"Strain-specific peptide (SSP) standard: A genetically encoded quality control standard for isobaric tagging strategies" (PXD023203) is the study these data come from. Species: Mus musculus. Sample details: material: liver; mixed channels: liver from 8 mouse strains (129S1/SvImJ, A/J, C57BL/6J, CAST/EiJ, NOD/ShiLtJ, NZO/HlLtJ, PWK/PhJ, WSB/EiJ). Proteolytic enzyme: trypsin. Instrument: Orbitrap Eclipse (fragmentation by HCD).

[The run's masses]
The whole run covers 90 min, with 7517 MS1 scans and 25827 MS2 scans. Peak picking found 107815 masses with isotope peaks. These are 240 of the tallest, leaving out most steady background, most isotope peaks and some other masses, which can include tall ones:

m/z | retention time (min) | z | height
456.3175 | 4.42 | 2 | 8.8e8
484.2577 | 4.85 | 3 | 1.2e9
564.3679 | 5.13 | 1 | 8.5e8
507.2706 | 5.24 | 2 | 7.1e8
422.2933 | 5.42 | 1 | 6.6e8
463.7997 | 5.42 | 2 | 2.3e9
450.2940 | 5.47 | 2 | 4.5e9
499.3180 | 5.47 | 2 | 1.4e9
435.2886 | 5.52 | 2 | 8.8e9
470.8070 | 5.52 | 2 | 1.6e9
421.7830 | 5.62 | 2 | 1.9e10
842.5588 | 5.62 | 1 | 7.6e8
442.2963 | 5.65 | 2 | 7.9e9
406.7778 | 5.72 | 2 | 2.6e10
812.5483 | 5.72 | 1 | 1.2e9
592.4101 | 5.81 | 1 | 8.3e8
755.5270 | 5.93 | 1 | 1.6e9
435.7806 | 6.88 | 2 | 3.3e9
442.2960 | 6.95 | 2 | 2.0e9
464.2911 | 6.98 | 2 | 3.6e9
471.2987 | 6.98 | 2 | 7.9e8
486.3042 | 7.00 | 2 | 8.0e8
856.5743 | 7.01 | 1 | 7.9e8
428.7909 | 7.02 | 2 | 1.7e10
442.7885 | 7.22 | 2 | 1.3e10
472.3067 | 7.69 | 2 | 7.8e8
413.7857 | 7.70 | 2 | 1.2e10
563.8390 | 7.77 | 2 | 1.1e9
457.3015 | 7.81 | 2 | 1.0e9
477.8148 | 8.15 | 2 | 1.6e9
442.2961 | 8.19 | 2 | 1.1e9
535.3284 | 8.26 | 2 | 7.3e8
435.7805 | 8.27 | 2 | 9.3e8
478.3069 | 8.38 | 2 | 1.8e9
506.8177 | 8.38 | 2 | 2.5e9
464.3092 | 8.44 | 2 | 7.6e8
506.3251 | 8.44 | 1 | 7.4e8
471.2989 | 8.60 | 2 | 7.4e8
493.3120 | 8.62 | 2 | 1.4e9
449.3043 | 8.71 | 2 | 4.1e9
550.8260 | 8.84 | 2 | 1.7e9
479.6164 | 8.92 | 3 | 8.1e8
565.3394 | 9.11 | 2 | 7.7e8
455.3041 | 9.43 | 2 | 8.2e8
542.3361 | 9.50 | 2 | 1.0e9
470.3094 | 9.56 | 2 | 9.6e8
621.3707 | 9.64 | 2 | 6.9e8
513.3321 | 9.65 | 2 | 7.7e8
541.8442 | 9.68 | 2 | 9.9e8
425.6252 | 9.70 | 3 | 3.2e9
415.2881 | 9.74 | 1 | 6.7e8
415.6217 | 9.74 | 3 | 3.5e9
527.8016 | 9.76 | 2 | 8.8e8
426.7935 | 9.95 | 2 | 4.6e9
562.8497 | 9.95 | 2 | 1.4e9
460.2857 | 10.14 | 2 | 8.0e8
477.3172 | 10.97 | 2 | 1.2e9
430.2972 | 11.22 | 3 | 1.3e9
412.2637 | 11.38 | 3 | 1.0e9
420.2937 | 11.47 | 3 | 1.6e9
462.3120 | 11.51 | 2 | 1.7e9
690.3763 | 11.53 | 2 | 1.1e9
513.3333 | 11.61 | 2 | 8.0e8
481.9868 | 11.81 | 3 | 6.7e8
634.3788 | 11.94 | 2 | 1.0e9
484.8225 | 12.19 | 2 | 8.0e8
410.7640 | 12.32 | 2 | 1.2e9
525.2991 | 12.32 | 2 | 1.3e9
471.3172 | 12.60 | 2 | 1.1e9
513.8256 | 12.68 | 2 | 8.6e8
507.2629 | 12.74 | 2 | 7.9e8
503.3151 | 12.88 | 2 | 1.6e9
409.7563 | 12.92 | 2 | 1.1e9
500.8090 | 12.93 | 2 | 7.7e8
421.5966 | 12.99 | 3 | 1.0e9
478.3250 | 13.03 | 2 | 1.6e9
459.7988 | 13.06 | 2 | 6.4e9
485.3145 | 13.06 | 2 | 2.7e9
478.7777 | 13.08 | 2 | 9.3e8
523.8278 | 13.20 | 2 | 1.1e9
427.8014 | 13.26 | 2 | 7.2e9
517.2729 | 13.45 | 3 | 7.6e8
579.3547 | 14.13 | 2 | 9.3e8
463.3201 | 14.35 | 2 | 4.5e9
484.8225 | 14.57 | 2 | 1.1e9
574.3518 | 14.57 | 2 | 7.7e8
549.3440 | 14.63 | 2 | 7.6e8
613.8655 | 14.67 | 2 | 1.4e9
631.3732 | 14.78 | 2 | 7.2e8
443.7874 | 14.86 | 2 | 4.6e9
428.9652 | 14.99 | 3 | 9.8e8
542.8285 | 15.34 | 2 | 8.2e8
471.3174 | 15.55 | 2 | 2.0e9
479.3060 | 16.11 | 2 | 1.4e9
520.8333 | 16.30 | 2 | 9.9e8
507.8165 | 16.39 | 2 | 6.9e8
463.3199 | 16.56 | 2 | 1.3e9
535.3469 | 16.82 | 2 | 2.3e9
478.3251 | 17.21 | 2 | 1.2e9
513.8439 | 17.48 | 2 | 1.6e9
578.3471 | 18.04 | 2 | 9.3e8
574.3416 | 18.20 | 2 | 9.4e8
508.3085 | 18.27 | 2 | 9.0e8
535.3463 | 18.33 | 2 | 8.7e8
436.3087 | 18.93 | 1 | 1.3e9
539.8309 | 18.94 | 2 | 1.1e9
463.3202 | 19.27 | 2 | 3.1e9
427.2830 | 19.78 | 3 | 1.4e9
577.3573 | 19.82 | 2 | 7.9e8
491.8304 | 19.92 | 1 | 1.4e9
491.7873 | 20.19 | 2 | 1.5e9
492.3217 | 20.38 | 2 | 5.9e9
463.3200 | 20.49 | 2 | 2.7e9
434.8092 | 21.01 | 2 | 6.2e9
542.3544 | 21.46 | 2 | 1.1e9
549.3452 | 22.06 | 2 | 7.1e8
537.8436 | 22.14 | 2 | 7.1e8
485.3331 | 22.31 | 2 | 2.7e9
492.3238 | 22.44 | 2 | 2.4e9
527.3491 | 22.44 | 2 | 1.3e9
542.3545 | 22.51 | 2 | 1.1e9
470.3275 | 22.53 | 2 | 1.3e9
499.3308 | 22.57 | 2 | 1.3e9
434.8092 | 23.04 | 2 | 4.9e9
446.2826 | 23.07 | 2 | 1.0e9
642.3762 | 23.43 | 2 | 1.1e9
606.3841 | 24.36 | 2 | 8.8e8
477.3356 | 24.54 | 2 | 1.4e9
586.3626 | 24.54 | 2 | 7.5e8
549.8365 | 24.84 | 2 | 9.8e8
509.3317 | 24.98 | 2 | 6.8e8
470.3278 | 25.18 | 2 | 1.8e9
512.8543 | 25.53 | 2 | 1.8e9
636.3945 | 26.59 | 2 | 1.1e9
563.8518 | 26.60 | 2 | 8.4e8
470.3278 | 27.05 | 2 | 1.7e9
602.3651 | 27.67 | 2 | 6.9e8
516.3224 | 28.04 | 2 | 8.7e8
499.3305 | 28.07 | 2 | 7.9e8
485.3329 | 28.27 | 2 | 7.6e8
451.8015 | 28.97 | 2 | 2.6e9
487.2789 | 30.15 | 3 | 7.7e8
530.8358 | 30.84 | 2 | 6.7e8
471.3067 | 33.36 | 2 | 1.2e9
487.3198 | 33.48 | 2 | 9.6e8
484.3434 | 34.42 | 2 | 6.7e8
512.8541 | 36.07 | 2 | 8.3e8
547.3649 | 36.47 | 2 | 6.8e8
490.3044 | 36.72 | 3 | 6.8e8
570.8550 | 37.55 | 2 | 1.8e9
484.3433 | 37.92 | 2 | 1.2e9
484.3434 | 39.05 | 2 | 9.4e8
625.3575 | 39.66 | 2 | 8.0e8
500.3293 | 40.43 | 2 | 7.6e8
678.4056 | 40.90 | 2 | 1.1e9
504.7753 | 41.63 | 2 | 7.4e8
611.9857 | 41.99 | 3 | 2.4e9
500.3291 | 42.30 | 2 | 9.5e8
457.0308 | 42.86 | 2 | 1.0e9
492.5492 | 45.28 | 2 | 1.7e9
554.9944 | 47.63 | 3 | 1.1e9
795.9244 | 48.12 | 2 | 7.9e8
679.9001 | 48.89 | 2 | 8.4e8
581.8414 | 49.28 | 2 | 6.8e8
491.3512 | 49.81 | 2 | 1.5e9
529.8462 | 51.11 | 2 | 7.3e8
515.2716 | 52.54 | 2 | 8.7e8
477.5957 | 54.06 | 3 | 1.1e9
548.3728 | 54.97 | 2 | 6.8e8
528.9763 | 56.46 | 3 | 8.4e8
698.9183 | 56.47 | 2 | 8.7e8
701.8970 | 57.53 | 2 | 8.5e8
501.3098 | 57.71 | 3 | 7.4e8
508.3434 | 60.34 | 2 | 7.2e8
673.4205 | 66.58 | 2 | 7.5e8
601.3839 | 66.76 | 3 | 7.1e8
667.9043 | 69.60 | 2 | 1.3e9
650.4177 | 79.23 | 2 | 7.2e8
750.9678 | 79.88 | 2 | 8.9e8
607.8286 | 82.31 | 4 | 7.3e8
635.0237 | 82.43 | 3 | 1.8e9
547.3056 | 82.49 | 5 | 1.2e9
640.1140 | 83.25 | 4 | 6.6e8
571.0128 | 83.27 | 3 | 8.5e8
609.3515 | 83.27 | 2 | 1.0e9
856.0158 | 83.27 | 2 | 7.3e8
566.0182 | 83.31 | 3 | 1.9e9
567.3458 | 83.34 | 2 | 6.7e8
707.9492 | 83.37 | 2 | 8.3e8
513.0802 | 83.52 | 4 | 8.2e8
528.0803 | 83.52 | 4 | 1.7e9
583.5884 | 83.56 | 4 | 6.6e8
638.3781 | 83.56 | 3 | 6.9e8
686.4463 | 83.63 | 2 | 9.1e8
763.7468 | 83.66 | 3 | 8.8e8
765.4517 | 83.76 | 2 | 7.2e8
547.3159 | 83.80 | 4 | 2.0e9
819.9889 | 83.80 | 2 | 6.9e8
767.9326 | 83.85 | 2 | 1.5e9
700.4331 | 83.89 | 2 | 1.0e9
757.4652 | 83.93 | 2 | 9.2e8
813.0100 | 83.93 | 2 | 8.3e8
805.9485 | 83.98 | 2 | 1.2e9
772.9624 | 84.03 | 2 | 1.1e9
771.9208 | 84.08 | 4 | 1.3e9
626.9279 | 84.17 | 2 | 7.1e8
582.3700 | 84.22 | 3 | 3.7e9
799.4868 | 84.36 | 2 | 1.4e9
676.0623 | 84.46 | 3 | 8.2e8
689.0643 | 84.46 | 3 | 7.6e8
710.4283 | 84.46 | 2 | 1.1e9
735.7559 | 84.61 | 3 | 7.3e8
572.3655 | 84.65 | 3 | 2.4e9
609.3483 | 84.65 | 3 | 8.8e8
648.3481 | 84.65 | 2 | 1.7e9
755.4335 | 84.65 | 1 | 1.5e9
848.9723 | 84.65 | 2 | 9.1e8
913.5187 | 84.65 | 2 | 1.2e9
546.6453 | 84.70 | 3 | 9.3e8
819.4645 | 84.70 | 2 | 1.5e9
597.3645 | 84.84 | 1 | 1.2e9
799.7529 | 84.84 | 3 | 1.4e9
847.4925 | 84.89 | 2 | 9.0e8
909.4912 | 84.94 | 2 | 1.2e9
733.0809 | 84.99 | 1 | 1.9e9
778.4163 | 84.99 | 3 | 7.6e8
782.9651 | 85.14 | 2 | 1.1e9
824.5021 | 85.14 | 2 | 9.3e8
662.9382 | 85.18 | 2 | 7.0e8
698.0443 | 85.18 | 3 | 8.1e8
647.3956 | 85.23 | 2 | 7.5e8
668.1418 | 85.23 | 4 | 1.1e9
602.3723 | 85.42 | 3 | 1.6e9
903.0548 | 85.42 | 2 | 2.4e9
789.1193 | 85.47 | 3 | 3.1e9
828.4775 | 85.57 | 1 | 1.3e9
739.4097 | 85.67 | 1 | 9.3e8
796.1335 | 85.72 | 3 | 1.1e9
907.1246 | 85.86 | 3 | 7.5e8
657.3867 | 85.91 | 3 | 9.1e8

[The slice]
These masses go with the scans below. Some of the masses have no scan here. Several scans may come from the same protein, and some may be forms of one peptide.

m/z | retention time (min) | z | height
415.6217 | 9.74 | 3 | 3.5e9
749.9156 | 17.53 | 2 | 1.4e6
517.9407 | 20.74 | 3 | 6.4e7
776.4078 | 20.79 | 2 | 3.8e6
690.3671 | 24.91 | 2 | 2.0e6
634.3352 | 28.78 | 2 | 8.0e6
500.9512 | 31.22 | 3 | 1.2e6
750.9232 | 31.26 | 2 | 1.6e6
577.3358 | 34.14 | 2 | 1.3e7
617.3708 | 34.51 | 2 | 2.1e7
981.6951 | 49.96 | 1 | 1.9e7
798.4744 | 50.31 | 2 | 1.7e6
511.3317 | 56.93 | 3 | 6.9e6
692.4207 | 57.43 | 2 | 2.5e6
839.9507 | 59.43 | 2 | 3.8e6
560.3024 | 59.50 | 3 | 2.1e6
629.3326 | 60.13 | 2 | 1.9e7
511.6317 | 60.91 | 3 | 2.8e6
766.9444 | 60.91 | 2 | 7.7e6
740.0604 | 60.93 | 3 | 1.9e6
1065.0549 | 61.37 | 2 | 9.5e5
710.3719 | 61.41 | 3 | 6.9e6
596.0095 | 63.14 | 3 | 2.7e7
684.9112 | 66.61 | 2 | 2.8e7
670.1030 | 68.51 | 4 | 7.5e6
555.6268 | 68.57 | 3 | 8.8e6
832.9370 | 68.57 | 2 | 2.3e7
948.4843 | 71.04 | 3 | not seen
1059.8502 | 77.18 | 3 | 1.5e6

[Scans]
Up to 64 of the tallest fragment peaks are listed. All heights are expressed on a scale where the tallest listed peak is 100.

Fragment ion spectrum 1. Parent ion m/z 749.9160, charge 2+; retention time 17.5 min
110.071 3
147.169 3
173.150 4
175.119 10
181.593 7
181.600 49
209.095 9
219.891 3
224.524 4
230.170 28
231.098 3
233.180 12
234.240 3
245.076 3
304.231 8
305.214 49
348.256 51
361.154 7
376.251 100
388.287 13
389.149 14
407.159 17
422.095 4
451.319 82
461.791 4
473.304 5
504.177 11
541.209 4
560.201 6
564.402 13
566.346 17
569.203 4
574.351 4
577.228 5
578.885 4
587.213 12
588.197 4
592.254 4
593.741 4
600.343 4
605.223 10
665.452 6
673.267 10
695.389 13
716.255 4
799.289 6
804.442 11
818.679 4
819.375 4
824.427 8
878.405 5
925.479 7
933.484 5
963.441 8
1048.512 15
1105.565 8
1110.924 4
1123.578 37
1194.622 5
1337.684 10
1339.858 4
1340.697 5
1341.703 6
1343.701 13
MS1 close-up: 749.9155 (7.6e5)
Peak annotations: 451.32 [y1+]; 566.35 [y2+]; 695.39 [y3+]; 824.43 [y4+]; 925.48 [y5+]; 1123.58 [y7+]; 376.25 [b1+]; 473.30 [b2+]; 574.35 [b3+]; 804.44 [b5+]; 933.48 [b6+]; 1048.51 [b7+]; 1105.57 [y7-H2O+]; 348.26 [a1+]; 231.10 [internal TE]; 245.08 [internal ED]; 673.27 [internal PTTEED]; 305.21 [cleaved tag]
Call: (tmtpro)-APTTEEDK(tmtpro), very high, 99%

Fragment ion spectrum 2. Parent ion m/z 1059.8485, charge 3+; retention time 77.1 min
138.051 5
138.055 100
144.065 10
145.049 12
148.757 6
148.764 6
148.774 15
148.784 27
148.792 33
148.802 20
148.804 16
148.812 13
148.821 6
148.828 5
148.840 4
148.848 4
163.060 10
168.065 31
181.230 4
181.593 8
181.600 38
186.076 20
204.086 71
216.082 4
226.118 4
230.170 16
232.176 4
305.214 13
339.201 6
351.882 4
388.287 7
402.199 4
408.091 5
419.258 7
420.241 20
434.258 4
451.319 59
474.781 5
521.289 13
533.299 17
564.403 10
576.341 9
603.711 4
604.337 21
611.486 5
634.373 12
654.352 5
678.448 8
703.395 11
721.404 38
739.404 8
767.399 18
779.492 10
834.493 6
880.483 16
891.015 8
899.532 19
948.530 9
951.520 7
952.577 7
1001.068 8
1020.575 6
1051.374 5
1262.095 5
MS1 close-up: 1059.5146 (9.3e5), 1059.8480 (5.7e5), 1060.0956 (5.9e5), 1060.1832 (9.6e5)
Peak annotations: 451.32 [y1+]; 564.40 [y2+]; 678.45 [y3+]; 779.49 [y4+]; 420.24 [b1+]; 521.29 [b2+]; 634.37 [b3+]; 721.40 [b4+]; 834.49 [b5+]; 948.53 [b6+]; 703.40 [b4-H2O+]; 138.06 [HexNAc fragment oxonium]; 144.07 [HexNAc fragment oxonium]; 168.07 [HexNAc-2H2O oxonium]; 186.08 [HexNAc-H2O oxonium]; 204.09 [HexNAc oxonium]; 899.53 [Y0++]; 1001.07 [Y1++]; 305.21 [cleaved tag]
Call: (tmtpro)-DTLSIN(HexNAc2Hex6)ATNIK(tmtpro) with an M+1 precursor, high, 90%

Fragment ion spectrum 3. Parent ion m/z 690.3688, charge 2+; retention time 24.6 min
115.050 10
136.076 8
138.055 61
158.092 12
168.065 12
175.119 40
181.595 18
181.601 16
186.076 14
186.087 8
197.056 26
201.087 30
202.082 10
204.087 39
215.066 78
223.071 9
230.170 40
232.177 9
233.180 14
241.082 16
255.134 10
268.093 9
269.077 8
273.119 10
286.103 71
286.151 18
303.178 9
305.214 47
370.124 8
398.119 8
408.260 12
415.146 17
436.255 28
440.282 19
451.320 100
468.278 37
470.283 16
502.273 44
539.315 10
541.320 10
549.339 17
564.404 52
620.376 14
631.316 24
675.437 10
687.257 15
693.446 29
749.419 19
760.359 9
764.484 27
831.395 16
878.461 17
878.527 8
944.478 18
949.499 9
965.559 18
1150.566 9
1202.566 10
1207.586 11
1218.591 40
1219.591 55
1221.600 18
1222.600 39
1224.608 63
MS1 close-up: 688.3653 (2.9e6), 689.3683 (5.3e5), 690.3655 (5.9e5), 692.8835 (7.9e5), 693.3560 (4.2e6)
Peak annotations: 175.12 [y1+]; 303.18 [y2+]; 502.27 [y4+]; 631.32 [y5+]; 760.36 [y6+]; 831.40 [y7+]; 944.48 [y8+]; 436.26 [b1+]; 549.34 [b2+]; 620.38 [b3+]; 749.42 [b4+]; 878.46 [b5+]; 949.50 [b6+]; 158.09 [y1-NH3+]; 286.15 [y2-NH3+]; 408.26 [a1+]; 305.21 [cleaved tag]
Call: (tmtpro)-MIAEEAQQR, very high, 99%

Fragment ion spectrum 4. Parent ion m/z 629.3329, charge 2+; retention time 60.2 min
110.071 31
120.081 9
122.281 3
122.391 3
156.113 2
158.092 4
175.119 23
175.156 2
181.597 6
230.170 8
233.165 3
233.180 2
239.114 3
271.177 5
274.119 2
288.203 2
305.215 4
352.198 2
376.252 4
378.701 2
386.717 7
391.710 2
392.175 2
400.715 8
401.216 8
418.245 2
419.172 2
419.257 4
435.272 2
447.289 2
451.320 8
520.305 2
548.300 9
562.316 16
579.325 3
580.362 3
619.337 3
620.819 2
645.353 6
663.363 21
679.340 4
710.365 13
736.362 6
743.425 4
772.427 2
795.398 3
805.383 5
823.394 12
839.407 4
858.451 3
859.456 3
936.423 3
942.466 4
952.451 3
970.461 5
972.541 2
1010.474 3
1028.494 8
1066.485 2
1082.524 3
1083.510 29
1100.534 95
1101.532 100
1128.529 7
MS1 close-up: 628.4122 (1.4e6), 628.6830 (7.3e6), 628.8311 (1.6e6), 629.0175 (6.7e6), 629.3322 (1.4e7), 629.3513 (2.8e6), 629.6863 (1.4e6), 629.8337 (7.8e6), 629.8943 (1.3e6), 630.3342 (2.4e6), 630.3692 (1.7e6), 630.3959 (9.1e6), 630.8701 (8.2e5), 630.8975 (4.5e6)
Peak annotations: 175.12 [y1+]; 288.20 [y2+]; 435.27 [y3+]; 579.33 [y5+]; 710.37 [y6+]; 839.41 [y7+]; 419.26 [b1+]; 548.30 [b2+]; 679.34 [b3+]; 736.36 [b4+]; 823.39 [b5+]; 970.46 [b6+]; 158.09 [y1-NH3+]; 271.18 [y2-NH3+]; 418.25 [y3-NH3+]; 805.38 [b5-H2O+]; 952.45 [b6-H2O+]; 520.31 [a2+]; 795.40 [a5+]; 942.47 [a6+]; 620.82 [precursor-NH3++]; 120.08 [imm(F)]; 305.22 [cleaved tag]
Call: (tmtpro)-NEMGSFLR, very high, 99%

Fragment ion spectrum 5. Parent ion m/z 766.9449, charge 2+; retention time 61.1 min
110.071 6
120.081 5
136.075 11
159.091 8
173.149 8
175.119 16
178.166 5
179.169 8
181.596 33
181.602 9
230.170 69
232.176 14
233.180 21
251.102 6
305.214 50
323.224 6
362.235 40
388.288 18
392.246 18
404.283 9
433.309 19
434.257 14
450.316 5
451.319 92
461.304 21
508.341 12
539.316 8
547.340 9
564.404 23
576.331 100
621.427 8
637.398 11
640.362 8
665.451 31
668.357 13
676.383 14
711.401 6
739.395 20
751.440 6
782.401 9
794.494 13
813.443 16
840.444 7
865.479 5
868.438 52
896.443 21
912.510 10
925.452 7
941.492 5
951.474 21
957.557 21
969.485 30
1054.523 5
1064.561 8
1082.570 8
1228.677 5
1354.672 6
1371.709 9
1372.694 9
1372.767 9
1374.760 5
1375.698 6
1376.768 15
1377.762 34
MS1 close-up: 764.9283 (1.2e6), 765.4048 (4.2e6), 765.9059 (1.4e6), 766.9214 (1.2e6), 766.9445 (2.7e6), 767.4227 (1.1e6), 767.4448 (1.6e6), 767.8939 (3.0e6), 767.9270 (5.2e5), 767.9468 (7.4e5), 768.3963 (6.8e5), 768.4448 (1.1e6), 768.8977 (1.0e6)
Peak annotations: 451.32 [y1+]; 564.40 [y2+]; 665.45 [y3+]; 794.49 [y4+]; 957.56 [y5+]; 362.24 [b1+]; 461.30 [b2+]; 576.33 [b3+]; 739.40 [b4+]; 868.44 [b5+]; 969.49 [b6+]; 1082.57 [b7+]; 951.47 [b6-H2O+]; 1064.56 [b7-H2O+]; 433.31 [a2+]; 711.40 [a4+]; 840.44 [a5+]; 941.49 [a6+]; 136.08 [imm(Y)]; 305.21 [cleaved tag]
Call: (tmtpro)-GVDYETLK(tmtpro), very high, 99%

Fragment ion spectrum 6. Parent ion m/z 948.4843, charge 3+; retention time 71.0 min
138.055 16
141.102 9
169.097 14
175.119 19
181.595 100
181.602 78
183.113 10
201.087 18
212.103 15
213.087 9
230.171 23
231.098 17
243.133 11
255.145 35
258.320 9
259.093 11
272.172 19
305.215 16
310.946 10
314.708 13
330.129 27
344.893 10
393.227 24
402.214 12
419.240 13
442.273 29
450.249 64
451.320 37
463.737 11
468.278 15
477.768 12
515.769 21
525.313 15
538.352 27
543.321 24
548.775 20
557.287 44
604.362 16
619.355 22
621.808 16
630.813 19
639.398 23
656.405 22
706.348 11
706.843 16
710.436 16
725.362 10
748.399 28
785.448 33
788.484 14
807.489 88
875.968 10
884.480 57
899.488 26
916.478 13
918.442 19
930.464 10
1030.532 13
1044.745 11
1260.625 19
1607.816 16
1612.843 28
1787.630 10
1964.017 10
Peak annotations: 451.32 [y1+]; 538.35 [y2+]; 639.40 [y3+]; 710.44 [y4+]; 807.49 [y5+]; 442.27 [b1+]; 543.32 [b2+]; 656.41 [b3+]; 785.45 [b4+]; 393.23 [b4++]; 899.49 [b5+]; 450.25 [b5++]; 1030.53 [b6+]; 515.77 [b6++]; 1260.63 [b8+]; 630.81 [b8++]; 525.31 [b2-H2O+]; 557.29 [b7-H2O++]; 621.81 [b8-H2O++]; 305.22 [cleaved tag]
Call: (tmtpro)-HTIENMTETSMQTEVPATSK(tmtpro), very high, 99%

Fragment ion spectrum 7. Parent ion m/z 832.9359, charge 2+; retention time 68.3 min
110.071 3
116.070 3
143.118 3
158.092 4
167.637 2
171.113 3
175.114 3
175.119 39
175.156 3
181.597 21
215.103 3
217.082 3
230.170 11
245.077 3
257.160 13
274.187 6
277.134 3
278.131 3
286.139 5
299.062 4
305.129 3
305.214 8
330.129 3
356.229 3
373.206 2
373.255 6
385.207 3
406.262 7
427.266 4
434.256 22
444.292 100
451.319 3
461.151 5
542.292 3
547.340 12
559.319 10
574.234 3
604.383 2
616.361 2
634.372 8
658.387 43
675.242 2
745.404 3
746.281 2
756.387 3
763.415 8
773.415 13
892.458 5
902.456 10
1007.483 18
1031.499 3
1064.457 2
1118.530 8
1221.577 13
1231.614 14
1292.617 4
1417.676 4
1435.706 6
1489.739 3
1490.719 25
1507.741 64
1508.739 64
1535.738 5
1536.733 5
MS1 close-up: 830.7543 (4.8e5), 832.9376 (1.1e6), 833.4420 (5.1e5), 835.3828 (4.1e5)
Peak annotations: 175.12 [y1+]; 274.19 [y2+]; 373.26 [y3+]; 444.29 [y4+]; 559.32 [y5+]; 658.39 [y6+]; 773.42 [y7+]; 902.46 [y8+]; 1031.50 [y9+]; 1118.53 [y10+]; 1231.61 [y11+]; 434.26 [b1+]; 547.34 [b2+]; 634.37 [b3+]; 763.42 [b4+]; 892.46 [b5+]; 1007.48 [b6+]; 1221.58 [b8+]; 1292.62 [b9+]; 158.09 [y1-NH3+]; 257.16 [y2-NH3+]; 356.23 [y3-NH3+]; 427.27 [y4-NH3+]; 542.29 [y5-NH3+]; 756.39 [y7-NH3+]; 616.36 [b3-H2O+]; 745.40 [b4-H2O+]; 406.26 [a1+]; 143.12 [internal AV-CO]; 171.11 [internal AV]; 215.10 [internal DV]; 217.08 [internal SE]; 245.08 [internal ED]; 286.14 [internal VDA]; 330.13 [internal DVD]; 385.21 [internal VDAV]; 461.15 [internal SEED]; 305.21 [cleaved tag]
Call: (tmtpro)-ELSEEDVDAVVR, very high, 99%

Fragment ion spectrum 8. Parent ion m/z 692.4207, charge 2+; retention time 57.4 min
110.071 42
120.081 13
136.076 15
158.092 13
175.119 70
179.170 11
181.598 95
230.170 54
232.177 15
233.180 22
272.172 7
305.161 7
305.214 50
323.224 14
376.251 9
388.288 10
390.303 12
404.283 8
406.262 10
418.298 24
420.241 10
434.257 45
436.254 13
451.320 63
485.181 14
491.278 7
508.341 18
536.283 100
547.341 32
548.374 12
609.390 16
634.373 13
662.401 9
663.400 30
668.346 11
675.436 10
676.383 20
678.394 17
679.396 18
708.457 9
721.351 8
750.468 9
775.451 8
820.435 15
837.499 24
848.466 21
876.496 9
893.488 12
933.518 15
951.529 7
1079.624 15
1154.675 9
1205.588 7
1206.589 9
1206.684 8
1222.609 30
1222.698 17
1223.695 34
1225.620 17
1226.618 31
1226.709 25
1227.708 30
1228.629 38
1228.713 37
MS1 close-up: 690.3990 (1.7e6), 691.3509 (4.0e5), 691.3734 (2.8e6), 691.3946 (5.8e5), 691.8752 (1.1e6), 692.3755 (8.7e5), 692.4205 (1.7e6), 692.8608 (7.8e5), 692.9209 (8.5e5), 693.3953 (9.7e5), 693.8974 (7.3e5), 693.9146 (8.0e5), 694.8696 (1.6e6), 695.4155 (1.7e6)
Peak annotations: 451.32 [y1+]; 508.34 [y2+]; 609.39 [y3+]; 708.46 [y4+]; 837.50 [y5+]; 418.30 [b1+]; 547.34 [b2+]; 676.38 [b3+]; 775.45 [b4+]; 876.50 [b5+]; 933.52 [b6+]; 390.30 [a1+]; 305.21 [cleaved tag]
Call: (tmtpro)-LEEVTGK(tmtpro), very high, 99%

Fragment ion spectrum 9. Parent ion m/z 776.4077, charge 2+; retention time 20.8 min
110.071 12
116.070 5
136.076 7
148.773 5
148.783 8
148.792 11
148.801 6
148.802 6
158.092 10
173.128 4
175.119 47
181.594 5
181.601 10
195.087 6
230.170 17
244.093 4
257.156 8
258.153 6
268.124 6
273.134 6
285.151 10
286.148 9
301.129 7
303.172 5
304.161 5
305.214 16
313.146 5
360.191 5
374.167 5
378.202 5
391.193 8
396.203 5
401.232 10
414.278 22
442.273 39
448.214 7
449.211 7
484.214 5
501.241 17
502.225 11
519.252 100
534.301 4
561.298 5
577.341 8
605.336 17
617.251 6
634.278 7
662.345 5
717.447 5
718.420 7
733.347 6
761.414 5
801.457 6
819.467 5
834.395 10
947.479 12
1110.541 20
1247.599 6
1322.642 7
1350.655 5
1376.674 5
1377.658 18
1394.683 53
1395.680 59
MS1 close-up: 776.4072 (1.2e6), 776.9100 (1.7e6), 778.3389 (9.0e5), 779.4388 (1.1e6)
Peak annotations: 175.12 [y1+]; 304.16 [y2+]; 391.19 [y3+]; 519.25 [y4+]; 634.28 [y5+]; 733.35 [y6+]; 834.40 [y7+]; 947.48 [y8+]; 1110.54 [y9+]; 442.27 [b1+]; 605.34 [b2+]; 718.42 [b3+]; 819.47 [b4+]; 158.09 [y1-NH3+]; 286.15 [y2-H2O+]; 374.17 [y3-NH3+]; 501.24 [y4-H2O+]; 502.23 [y4-NH3+]; 617.25 [y5-NH3+]; 801.46 [b4-H2O+]; 414.28 [a1+]; 577.34 [a2+]; 244.09 [internal DQ]; 360.19 [internal YLT-H2O]; 378.20 [internal YLT]; 110.07 [imm(H)]; 136.08 [imm(Y)]; 305.21 [cleaved tag]
Call: (tmtpro)-HYLTVDQSER, very high, 99%

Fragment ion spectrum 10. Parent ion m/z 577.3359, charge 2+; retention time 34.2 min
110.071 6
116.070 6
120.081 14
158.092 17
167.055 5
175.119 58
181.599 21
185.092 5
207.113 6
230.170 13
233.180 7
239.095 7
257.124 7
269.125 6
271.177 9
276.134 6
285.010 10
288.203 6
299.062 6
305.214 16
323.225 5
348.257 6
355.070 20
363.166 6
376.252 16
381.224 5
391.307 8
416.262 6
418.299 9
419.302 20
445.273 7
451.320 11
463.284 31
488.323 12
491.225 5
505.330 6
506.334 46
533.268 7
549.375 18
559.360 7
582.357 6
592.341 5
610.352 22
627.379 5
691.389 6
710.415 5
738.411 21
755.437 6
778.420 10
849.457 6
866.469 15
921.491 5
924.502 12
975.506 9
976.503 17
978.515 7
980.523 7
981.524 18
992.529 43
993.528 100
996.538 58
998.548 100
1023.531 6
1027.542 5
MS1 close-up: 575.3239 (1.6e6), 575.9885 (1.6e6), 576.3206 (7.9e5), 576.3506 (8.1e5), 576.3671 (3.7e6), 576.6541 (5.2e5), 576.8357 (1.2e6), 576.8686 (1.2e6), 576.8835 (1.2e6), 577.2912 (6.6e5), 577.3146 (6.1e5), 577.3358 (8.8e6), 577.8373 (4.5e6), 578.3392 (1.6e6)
Peak annotations: 175.12 [y1+]; 288.20 [y2+]; 416.26 [y3+]; 691.39 [y5+]; 778.42 [y6+]; 376.25 [b1+]; 463.28 [b2+]; 610.35 [b3+]; 738.41 [b4+]; 866.47 [b5+]; 158.09 [y1-NH3+]; 271.18 [y2-NH3+]; 445.27 [b2-H2O+]; 592.34 [b3-H2O+]; 348.26 [a1+]; 582.36 [a3+]; 710.42 [a4+]; 363.17 [internal SFQ]; 491.23 [internal SFQQ]; 120.08 [imm(F)]; 305.21 [cleaved tag]
Call: (tmtpro)-ASFQQLR, very high, 99%

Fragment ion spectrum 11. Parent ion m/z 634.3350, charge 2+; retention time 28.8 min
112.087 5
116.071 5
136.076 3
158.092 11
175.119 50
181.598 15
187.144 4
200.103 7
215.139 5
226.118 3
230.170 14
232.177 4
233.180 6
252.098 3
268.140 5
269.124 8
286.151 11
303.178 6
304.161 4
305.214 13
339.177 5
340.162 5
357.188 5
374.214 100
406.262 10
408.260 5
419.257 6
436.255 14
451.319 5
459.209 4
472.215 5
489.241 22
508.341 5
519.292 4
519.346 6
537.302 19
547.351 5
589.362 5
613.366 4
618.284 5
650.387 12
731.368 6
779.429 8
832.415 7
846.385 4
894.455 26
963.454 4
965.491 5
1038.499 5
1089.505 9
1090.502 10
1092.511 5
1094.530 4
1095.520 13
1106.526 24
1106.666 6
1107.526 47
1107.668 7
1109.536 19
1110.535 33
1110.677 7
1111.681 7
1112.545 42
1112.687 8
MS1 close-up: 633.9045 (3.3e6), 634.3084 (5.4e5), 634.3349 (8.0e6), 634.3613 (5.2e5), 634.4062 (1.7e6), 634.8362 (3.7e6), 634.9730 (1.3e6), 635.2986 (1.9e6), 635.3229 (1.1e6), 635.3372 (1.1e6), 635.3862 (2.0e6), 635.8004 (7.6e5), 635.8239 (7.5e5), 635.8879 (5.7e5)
Peak annotations: 175.12 [y1+]; 303.18 [y2+]; 374.21 [y3+]; 489.24 [y4+]; 618.28 [y5+]; 731.37 [y6+]; 832.42 [y7+]; 436.26 [b1+]; 537.30 [b2+]; 650.39 [b3+]; 779.43 [b4+]; 894.46 [b5+]; 965.49 [b6+]; 158.09 [y1-NH3+]; 286.15 [y2-NH3+]; 357.19 [y3-NH3+]; 472.22 [y4-NH3+]; 519.29 [b2-H2O+]; 408.26 [a1+]; 187.14 [internal TL-CO]; 200.10 [internal AQ]; 215.14 [internal TL]; 459.21 [internal TLED]; 112.09 [imm(R-NH3)]; 305.21 [cleaved tag]
Call: (tmtpro)-MTLEDAQR, very high, 99%

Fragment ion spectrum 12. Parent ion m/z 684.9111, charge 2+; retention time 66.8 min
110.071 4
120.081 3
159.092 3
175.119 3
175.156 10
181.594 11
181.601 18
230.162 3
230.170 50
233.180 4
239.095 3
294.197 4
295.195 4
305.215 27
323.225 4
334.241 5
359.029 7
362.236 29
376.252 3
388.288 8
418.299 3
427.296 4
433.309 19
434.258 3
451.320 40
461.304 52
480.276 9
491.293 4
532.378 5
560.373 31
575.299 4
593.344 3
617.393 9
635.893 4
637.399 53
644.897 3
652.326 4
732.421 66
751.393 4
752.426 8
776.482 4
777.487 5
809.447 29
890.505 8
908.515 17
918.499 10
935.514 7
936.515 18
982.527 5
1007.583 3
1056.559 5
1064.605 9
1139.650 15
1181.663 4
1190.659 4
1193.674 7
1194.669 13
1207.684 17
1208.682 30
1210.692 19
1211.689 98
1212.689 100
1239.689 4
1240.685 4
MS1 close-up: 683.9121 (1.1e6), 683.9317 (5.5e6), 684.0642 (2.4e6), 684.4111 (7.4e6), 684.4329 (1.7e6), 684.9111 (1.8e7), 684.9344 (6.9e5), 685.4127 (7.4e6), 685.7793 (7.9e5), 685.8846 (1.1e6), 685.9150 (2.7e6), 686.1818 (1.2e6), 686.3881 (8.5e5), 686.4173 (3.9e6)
Peak annotations: 451.32 [y1+]; 637.40 [y2+]; 752.43 [y3+]; 809.45 [y4+]; 908.52 [y5+]; 1007.58 [y6+]; 362.24 [b1+]; 461.30 [b2+]; 560.37 [b3+]; 617.39 [b4+]; 732.42 [b5+]; 918.50 [b6+]; 890.51 [y5-H2O+]; 334.24 [a1+]; 433.31 [a2+]; 532.38 [a3+]; 159.09 [imm(W)]; 305.22 [cleaved tag]
Call: (tmtpro)-GVVGDWK(tmtpro), very high, 99%

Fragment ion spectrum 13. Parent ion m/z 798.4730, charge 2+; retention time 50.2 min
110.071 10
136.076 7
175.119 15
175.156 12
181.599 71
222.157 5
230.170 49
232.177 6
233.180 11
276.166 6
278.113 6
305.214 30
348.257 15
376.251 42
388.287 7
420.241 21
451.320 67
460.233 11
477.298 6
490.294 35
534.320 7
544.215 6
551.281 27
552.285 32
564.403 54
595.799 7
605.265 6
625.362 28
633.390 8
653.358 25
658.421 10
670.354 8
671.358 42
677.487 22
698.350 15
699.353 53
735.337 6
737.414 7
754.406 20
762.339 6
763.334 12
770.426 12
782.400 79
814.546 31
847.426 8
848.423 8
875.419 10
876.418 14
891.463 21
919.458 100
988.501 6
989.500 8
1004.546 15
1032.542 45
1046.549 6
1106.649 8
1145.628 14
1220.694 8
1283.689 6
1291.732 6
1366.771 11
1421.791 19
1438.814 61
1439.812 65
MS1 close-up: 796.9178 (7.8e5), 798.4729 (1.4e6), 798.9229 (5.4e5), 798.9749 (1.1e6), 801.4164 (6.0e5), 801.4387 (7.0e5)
Peak annotations: 451.32 [y1+]; 564.40 [y2+]; 677.49 [y3+]; 814.55 [y4+]; 1106.65 [y6+]; 1220.69 [y7+]; 376.25 [b1+]; 490.29 [b2+]; 653.36 [b3+]; 782.40 [b4+]; 919.46 [b5+]; 460.23 [b5++]; 1032.54 [b6+]; 1145.63 [b7+]; 348.26 [a1+]; 625.36 [a3+]; 754.41 [a4+]; 891.46 [a5+]; 1004.55 [a6+]; 278.11 [internal NY]; 544.22 [internal NYEH]; 110.07 [imm(H)]; 136.08 [imm(Y)]; 305.21 [cleaved tag]
Call: (tmtpro)-ANYEHIIK(tmtpro), very high, 99%

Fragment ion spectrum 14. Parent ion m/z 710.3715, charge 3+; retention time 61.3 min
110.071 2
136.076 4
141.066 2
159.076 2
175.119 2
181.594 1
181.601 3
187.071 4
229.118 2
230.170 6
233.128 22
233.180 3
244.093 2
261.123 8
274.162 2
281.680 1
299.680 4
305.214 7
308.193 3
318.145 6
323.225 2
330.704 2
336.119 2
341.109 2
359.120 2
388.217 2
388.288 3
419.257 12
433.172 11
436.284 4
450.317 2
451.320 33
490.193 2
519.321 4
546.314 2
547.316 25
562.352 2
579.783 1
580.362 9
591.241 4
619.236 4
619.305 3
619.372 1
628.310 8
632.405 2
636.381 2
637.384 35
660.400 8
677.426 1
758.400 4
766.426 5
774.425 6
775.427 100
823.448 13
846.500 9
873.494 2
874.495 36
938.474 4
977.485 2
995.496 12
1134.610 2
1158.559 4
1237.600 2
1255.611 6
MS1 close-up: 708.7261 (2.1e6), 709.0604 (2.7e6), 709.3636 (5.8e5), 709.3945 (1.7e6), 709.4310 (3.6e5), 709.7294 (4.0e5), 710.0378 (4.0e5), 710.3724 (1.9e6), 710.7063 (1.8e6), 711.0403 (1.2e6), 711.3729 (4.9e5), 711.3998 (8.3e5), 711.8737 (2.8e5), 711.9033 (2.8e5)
Peak annotations: 451.32 [y1+]; 580.36 [y2+]; 637.38 [y3+]; 766.43 [y4+]; 823.45 [y5+]; 938.47 [y6+]; 995.50 [y7+]; 1158.56 [y8+]; 579.78 [y8++]; 1255.61 [y9+]; 628.31 [y9++]; 419.26 [b1+]; 547.32 [b2+]; 660.40 [b3+]; 775.43 [b4+]; 874.50 [b5+]; 1134.61 [b7+]; 562.35 [y2-H2O+]; 281.68 [y2-H2O++]; 619.37 [y3-H2O+]; 977.49 [y7-H2O+]; 1237.60 [y9-H2O+]; 619.31 [y9-H2O++]; 758.40 [b4-NH3+]; 519.32 [a2+]; 632.41 [a3+]; 846.50 [a5+]; 159.08 [internal GE-CO]; 187.07 [internal GE]; 229.12 [internal LD]; 233.13 [internal PY-CO]; 244.09 [internal GEG]; 261.12 [internal PY]; 318.15 [internal PYG]; 336.12 [internal YGD]; 359.12 [internal GDGE]; 433.17 [internal PYGD]; 490.19 [internal PYGDG]; 619.24 [internal PYGDGE]; 136.08 [imm(Y)]; 305.21 [cleaved tag]
Call: (tmtpro)-NQLDVPYGDGEGEK(tmtpro), very high, 99%

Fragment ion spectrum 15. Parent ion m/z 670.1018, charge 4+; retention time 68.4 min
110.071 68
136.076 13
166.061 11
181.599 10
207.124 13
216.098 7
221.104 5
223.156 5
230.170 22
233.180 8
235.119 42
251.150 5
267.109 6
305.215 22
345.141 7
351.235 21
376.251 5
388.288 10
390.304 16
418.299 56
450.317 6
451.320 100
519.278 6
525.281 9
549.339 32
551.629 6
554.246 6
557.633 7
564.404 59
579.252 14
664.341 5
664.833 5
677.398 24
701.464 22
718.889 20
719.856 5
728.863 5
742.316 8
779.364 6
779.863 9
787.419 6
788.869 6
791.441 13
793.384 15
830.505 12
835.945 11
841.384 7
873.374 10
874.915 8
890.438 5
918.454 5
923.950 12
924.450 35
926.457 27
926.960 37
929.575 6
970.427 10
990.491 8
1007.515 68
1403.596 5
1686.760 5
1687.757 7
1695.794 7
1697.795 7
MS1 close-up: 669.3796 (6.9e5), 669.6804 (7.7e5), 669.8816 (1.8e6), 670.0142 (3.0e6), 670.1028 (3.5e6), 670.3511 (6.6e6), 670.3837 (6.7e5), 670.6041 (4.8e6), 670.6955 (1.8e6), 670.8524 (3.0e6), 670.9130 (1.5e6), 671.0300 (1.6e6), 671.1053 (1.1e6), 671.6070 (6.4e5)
Peak annotations: 451.32 [y1+]; 564.40 [y2+]; 701.46 [y3+]; 351.24 [y3++]; 830.51 [y4+]; 929.58 [y5+]; 718.89 [y9++]; 787.42 [y10++]; 525.28 [y10+++]; 835.95 [y11++]; 557.63 [y11+++]; 418.30 [b1+]; 549.34 [b2+]; 677.40 [b3+]; 791.44 [b4+]; 1007.52 [b6+]; 664.83 [b9++]; 728.86 [b10++]; 793.38 [b11++]; 874.92 [b12++]; 924.45 [b13++]; 990.49 [b6-NH3+]; 719.86 [b10-H2O++]; 390.30 [a1+]; 207.12 [internal PH-CO]; 216.10 [internal NT]; 223.16 [internal HL-CO]; 235.12 [internal PH]; 251.15 [internal HL]; 267.11 [internal EH]; 345.14 [internal SQE]; 579.25 [internal PHSQE]; 742.32 [internal PHSQEY]; 110.07 [imm(H)]; 136.08 [imm(Y)]; 305.22 [cleaved tag]
Call: (tmtpro)-IMQNTDPHSQEYVEHLK(tmtpro), very high, 99%

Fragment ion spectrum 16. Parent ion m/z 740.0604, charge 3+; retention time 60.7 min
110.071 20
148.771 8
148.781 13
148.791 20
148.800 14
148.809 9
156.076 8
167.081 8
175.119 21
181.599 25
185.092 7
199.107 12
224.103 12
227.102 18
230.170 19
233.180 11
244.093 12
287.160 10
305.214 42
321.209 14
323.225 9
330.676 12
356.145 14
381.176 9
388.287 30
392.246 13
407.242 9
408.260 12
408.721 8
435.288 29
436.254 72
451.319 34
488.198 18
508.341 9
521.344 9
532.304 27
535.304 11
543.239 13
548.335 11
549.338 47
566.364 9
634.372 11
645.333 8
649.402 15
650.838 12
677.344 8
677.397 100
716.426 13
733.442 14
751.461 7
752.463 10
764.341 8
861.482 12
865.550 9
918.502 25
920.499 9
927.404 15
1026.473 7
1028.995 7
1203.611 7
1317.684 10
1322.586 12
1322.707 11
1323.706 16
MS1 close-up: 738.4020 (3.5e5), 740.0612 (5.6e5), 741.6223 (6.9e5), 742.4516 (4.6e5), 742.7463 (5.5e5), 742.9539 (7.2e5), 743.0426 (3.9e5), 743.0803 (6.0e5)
Peak annotations: 488.20 [y4+]; 920.50 [y5+]; 1203.61 [y8+]; 650.84 [y9++]; 436.25 [b1+]; 549.34 [b2+]; 677.40 [b3+]; 861.48 [b5+]; 918.50 [b6+]; 244.09 [y2-H2O+]; 408.26 [a1+]; 521.34 [a2+]; 649.40 [a3+]; 356.15 [internal PEE]; 381.18 [internal PPAD]; 716.43 [internal PADK(tmtpro)]; 305.21 [cleaved tag]
Call: (tmtpro)-MLQPSGPPADK(tmtpro)PEEN, very high, 99%

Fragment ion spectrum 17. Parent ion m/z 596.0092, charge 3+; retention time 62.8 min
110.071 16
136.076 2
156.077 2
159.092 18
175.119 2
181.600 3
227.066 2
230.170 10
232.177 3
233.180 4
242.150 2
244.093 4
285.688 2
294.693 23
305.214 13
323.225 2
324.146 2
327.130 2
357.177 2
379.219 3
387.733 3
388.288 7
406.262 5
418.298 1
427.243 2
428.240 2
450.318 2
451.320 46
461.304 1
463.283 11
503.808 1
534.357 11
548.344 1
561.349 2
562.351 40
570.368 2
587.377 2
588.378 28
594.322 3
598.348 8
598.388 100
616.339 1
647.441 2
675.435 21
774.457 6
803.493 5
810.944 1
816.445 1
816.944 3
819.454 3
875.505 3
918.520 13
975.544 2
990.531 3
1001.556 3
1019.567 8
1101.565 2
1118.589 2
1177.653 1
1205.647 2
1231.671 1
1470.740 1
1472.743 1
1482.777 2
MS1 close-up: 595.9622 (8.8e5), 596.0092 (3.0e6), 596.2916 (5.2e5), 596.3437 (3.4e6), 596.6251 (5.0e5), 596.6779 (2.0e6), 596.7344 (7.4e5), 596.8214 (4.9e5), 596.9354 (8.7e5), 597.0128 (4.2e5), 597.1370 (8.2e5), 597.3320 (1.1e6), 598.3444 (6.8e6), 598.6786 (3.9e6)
Peak annotations: -
Call: not identified

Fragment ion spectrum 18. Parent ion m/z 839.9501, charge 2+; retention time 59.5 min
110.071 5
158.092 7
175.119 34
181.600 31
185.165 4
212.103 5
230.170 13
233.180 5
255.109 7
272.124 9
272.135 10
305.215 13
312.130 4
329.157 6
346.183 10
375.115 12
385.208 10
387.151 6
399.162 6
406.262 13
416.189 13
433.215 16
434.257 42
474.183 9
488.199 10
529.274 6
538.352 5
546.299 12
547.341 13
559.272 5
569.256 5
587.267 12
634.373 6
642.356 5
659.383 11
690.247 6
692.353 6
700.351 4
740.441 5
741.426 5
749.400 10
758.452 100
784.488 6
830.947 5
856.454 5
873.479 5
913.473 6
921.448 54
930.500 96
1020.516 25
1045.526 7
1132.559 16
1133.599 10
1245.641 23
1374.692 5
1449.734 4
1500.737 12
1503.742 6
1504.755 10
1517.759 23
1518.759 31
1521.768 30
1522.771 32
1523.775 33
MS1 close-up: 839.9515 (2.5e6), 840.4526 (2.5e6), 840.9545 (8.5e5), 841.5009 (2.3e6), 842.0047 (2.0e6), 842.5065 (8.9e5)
Peak annotations: 175.12 [y1+]; 346.18 [y3+]; 433.22 [y4+]; 546.30 [y5+]; 659.38 [y6+]; 758.45 [y7+]; 873.48 [y8+]; 930.50 [y9+]; 1045.53 [y10+]; 1132.56 [y11+]; 1245.64 [y12+]; 434.26 [b1+]; 547.34 [b2+]; 634.37 [b3+]; 749.40 [b4+]; 921.45 [b6+]; 1020.52 [b7+]; 1133.60 [b8+]; 158.09 [y1-NH3+]; 272.14 [y2-NH3+]; 329.16 [y3-NH3+]; 416.19 [y4-NH3+]; 529.27 [y5-NH3+]; 642.36 [y6-NH3+]; 740.44 [y7-H2O+]; 741.43 [y7-NH3+]; 856.45 [y8-NH3+]; 913.47 [y9-NH3+]; 406.26 [a1+]; 830.95 [precursor-H2O++]; 272.12 [internal GDV]; 375.12 [internal SDGD]; 385.21 [internal GDVI]; 387.15 [internal DGDV]; 305.22 [cleaved tag]
Call: (tmtpro)-EISDGDVIISGNR, very high, 99%

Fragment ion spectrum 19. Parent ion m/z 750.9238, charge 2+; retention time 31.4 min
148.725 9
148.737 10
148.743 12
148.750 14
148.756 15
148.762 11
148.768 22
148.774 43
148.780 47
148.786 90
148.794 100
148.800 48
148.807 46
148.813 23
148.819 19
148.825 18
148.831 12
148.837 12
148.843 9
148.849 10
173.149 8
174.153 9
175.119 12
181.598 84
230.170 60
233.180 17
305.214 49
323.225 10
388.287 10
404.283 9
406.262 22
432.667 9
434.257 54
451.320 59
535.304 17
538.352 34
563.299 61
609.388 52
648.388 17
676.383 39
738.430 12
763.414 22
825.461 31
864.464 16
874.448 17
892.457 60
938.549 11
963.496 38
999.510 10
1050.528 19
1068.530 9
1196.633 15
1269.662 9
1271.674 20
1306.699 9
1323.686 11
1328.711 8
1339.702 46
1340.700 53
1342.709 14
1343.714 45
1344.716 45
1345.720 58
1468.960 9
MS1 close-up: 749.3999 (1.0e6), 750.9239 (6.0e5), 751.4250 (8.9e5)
Peak annotations: 451.32 [y1+]; 538.35 [y2+]; 609.39 [y3+]; 738.43 [y4+]; 825.46 [y5+]; 938.55 [y6+]; 434.26 [b1+]; 563.30 [b2+]; 676.38 [b3+]; 763.41 [b4+]; 892.46 [b5+]; 963.50 [b6+]; 1050.53 [b7+]; 874.45 [b5-H2O+]; 406.26 [a1+]; 535.30 [a2+]; 648.39 [a3+]; 864.46 [a5+]; 305.21 [cleaved tag]
Call: (tmtpro)-EELSEASK(tmtpro), very high, 99%

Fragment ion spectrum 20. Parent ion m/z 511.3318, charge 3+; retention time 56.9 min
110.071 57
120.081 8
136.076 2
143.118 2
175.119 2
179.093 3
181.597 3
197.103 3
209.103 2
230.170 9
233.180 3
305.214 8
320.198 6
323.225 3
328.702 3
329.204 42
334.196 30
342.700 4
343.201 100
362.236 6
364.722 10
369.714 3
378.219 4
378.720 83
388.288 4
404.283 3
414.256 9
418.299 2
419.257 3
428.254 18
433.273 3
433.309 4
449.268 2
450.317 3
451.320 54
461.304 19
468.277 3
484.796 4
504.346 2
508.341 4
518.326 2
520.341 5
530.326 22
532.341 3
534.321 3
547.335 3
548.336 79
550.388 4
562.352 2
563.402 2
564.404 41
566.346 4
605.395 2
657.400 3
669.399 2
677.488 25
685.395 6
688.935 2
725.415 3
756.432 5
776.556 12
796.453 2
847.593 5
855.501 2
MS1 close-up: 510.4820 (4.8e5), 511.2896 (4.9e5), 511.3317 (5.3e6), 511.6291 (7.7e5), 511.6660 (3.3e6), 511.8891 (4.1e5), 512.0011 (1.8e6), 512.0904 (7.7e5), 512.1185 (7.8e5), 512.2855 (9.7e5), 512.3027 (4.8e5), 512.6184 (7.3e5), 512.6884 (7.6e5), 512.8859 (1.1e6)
Peak annotations: 451.32 [y1+]; 564.40 [y2+]; 677.49 [y3+]; 776.56 [y4+]; 847.59 [y5+]; 362.24 [b1+]; 461.30 [b2+]; 548.34 [b3+]; 685.40 [b4+]; 343.20 [b4++]; 756.43 [b5+]; 378.72 [b5++]; 855.50 [b6+]; 428.25 [b6++]; 484.80 [b7++]; 530.33 [b3-H2O+]; 334.20 [b4-H2O++]; 369.71 [b5-H2O++]; 433.31 [a2+]; 520.34 [a3+]; 657.40 [a4+]; 209.10 [internal HA]; 110.07 [imm(H)]; 305.21 [cleaved tag]
Call: (tmtpro)-GVSHAVLLK(tmtpro), very high, 99%

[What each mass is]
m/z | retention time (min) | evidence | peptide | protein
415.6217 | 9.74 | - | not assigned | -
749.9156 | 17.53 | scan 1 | (tmtpro)-APTTEEDK(tmtpro) | Eif3c
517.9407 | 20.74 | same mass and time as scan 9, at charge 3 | (tmtpro)-HYLTVDQSER | Sult3a1
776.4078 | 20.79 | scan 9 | (tmtpro)-HYLTVDQSER | Sult3a1
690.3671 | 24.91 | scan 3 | (tmtpro)-MIAEEAQQR | L2hgdh
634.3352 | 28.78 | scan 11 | (tmtpro)-MTLEDAQR | Afmid
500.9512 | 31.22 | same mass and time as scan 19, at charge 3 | (tmtpro)-EELSEASK(tmtpro) | Cobll1
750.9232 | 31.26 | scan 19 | (tmtpro)-EELSEASK(tmtpro) | Cobll1
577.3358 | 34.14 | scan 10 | (tmtpro)-ASFQQLR | Afmid
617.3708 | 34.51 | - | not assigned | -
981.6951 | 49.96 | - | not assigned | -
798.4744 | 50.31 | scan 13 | (tmtpro)-ANYEHIIK(tmtpro) | Sult3a1
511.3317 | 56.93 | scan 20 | (tmtpro)-GVSHAVLLK(tmtpro) | Retsat
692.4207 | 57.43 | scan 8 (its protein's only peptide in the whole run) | (tmtpro)-LEEVTGK(tmtpro) | Prpf6 (rests on one peptide)
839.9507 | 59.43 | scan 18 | (tmtpro)-EISDGDVIISGNR | Egfr
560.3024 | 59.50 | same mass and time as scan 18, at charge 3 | (tmtpro)-EISDGDVIISGNR | Egfr
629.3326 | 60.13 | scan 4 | (tmtpro)-NEMGSFLR | Sult3a1
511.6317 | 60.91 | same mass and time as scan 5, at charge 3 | (tmtpro)-GVDYETLK(tmtpro) | Retsat
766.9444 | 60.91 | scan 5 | (tmtpro)-GVDYETLK(tmtpro) | Retsat
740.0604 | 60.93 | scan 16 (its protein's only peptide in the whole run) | (tmtpro)-MLQPSGPPADK(tmtpro)PEEN | Sf3b5 (rests on one peptide)
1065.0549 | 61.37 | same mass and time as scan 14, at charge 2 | (tmtpro)-NQLDVPYGDGEGEK(tmtpro) | Afmid
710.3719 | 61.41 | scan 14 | (tmtpro)-NQLDVPYGDGEGEK(tmtpro) | Afmid
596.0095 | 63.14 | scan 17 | not assigned | -
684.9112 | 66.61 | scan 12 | (tmtpro)-GVVGDWK(tmtpro) | a variant or close relative of Sult3a1
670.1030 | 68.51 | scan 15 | (tmtpro)-IMQNTDPHSQEYVEHLK(tmtpro) | Eif3c
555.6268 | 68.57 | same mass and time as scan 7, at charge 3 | (tmtpro)-ELSEEDVDAVVR | Sult3a1
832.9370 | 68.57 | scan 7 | (tmtpro)-ELSEEDVDAVVR | Sult3a1
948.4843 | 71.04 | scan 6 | (tmtpro)-HTIENMTETSMQTEVPATSK(tmtpro) | Cobll1
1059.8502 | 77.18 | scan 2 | (tmtpro)-DTLSIN(HexNAc2Hex6)ATNIK(tmtpro) with an M+1 precursor | Egfr

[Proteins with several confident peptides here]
- Scans 1 and 15: 2 peptides of Eukaryotic translation initiation factor 3 subunit C (Eif3c, Q8R1B4). These scans cover residues 258-265 and 456-472 of its 911 residues.
- Scans 2 and 18: 2 peptides of Epidermal growth factor receptor (Egfr, Q01279). These scans cover residues 347-357 and 455-467 of its 1210 residues.
- Scans 4, 7, 9, 12 and 13: 5 peptides of Amine sulfotransferase (Sult3a1, O35403) or of its close relatives.
- Scans 5 and 20: 2 peptides of All-trans-retinol 13,14-reductase (Retsat, Q64FW2). These scans cover residues 203-211 and 482-489 of its 609 residues.
- Scans 6 and 19: 2 peptides of Cordon-bleu protein-like 1 (Cobll1, Q3UMF0). These scans cover residues 504-511 and 851-870 of its 1273 residues.
- Scans 10, 11 and 14: 3 peptides of Kynurenine formamidase (Afmid, Q8K4H1). These scans cover residues 60-73, 211-218 and 269-275 of its 305 residues.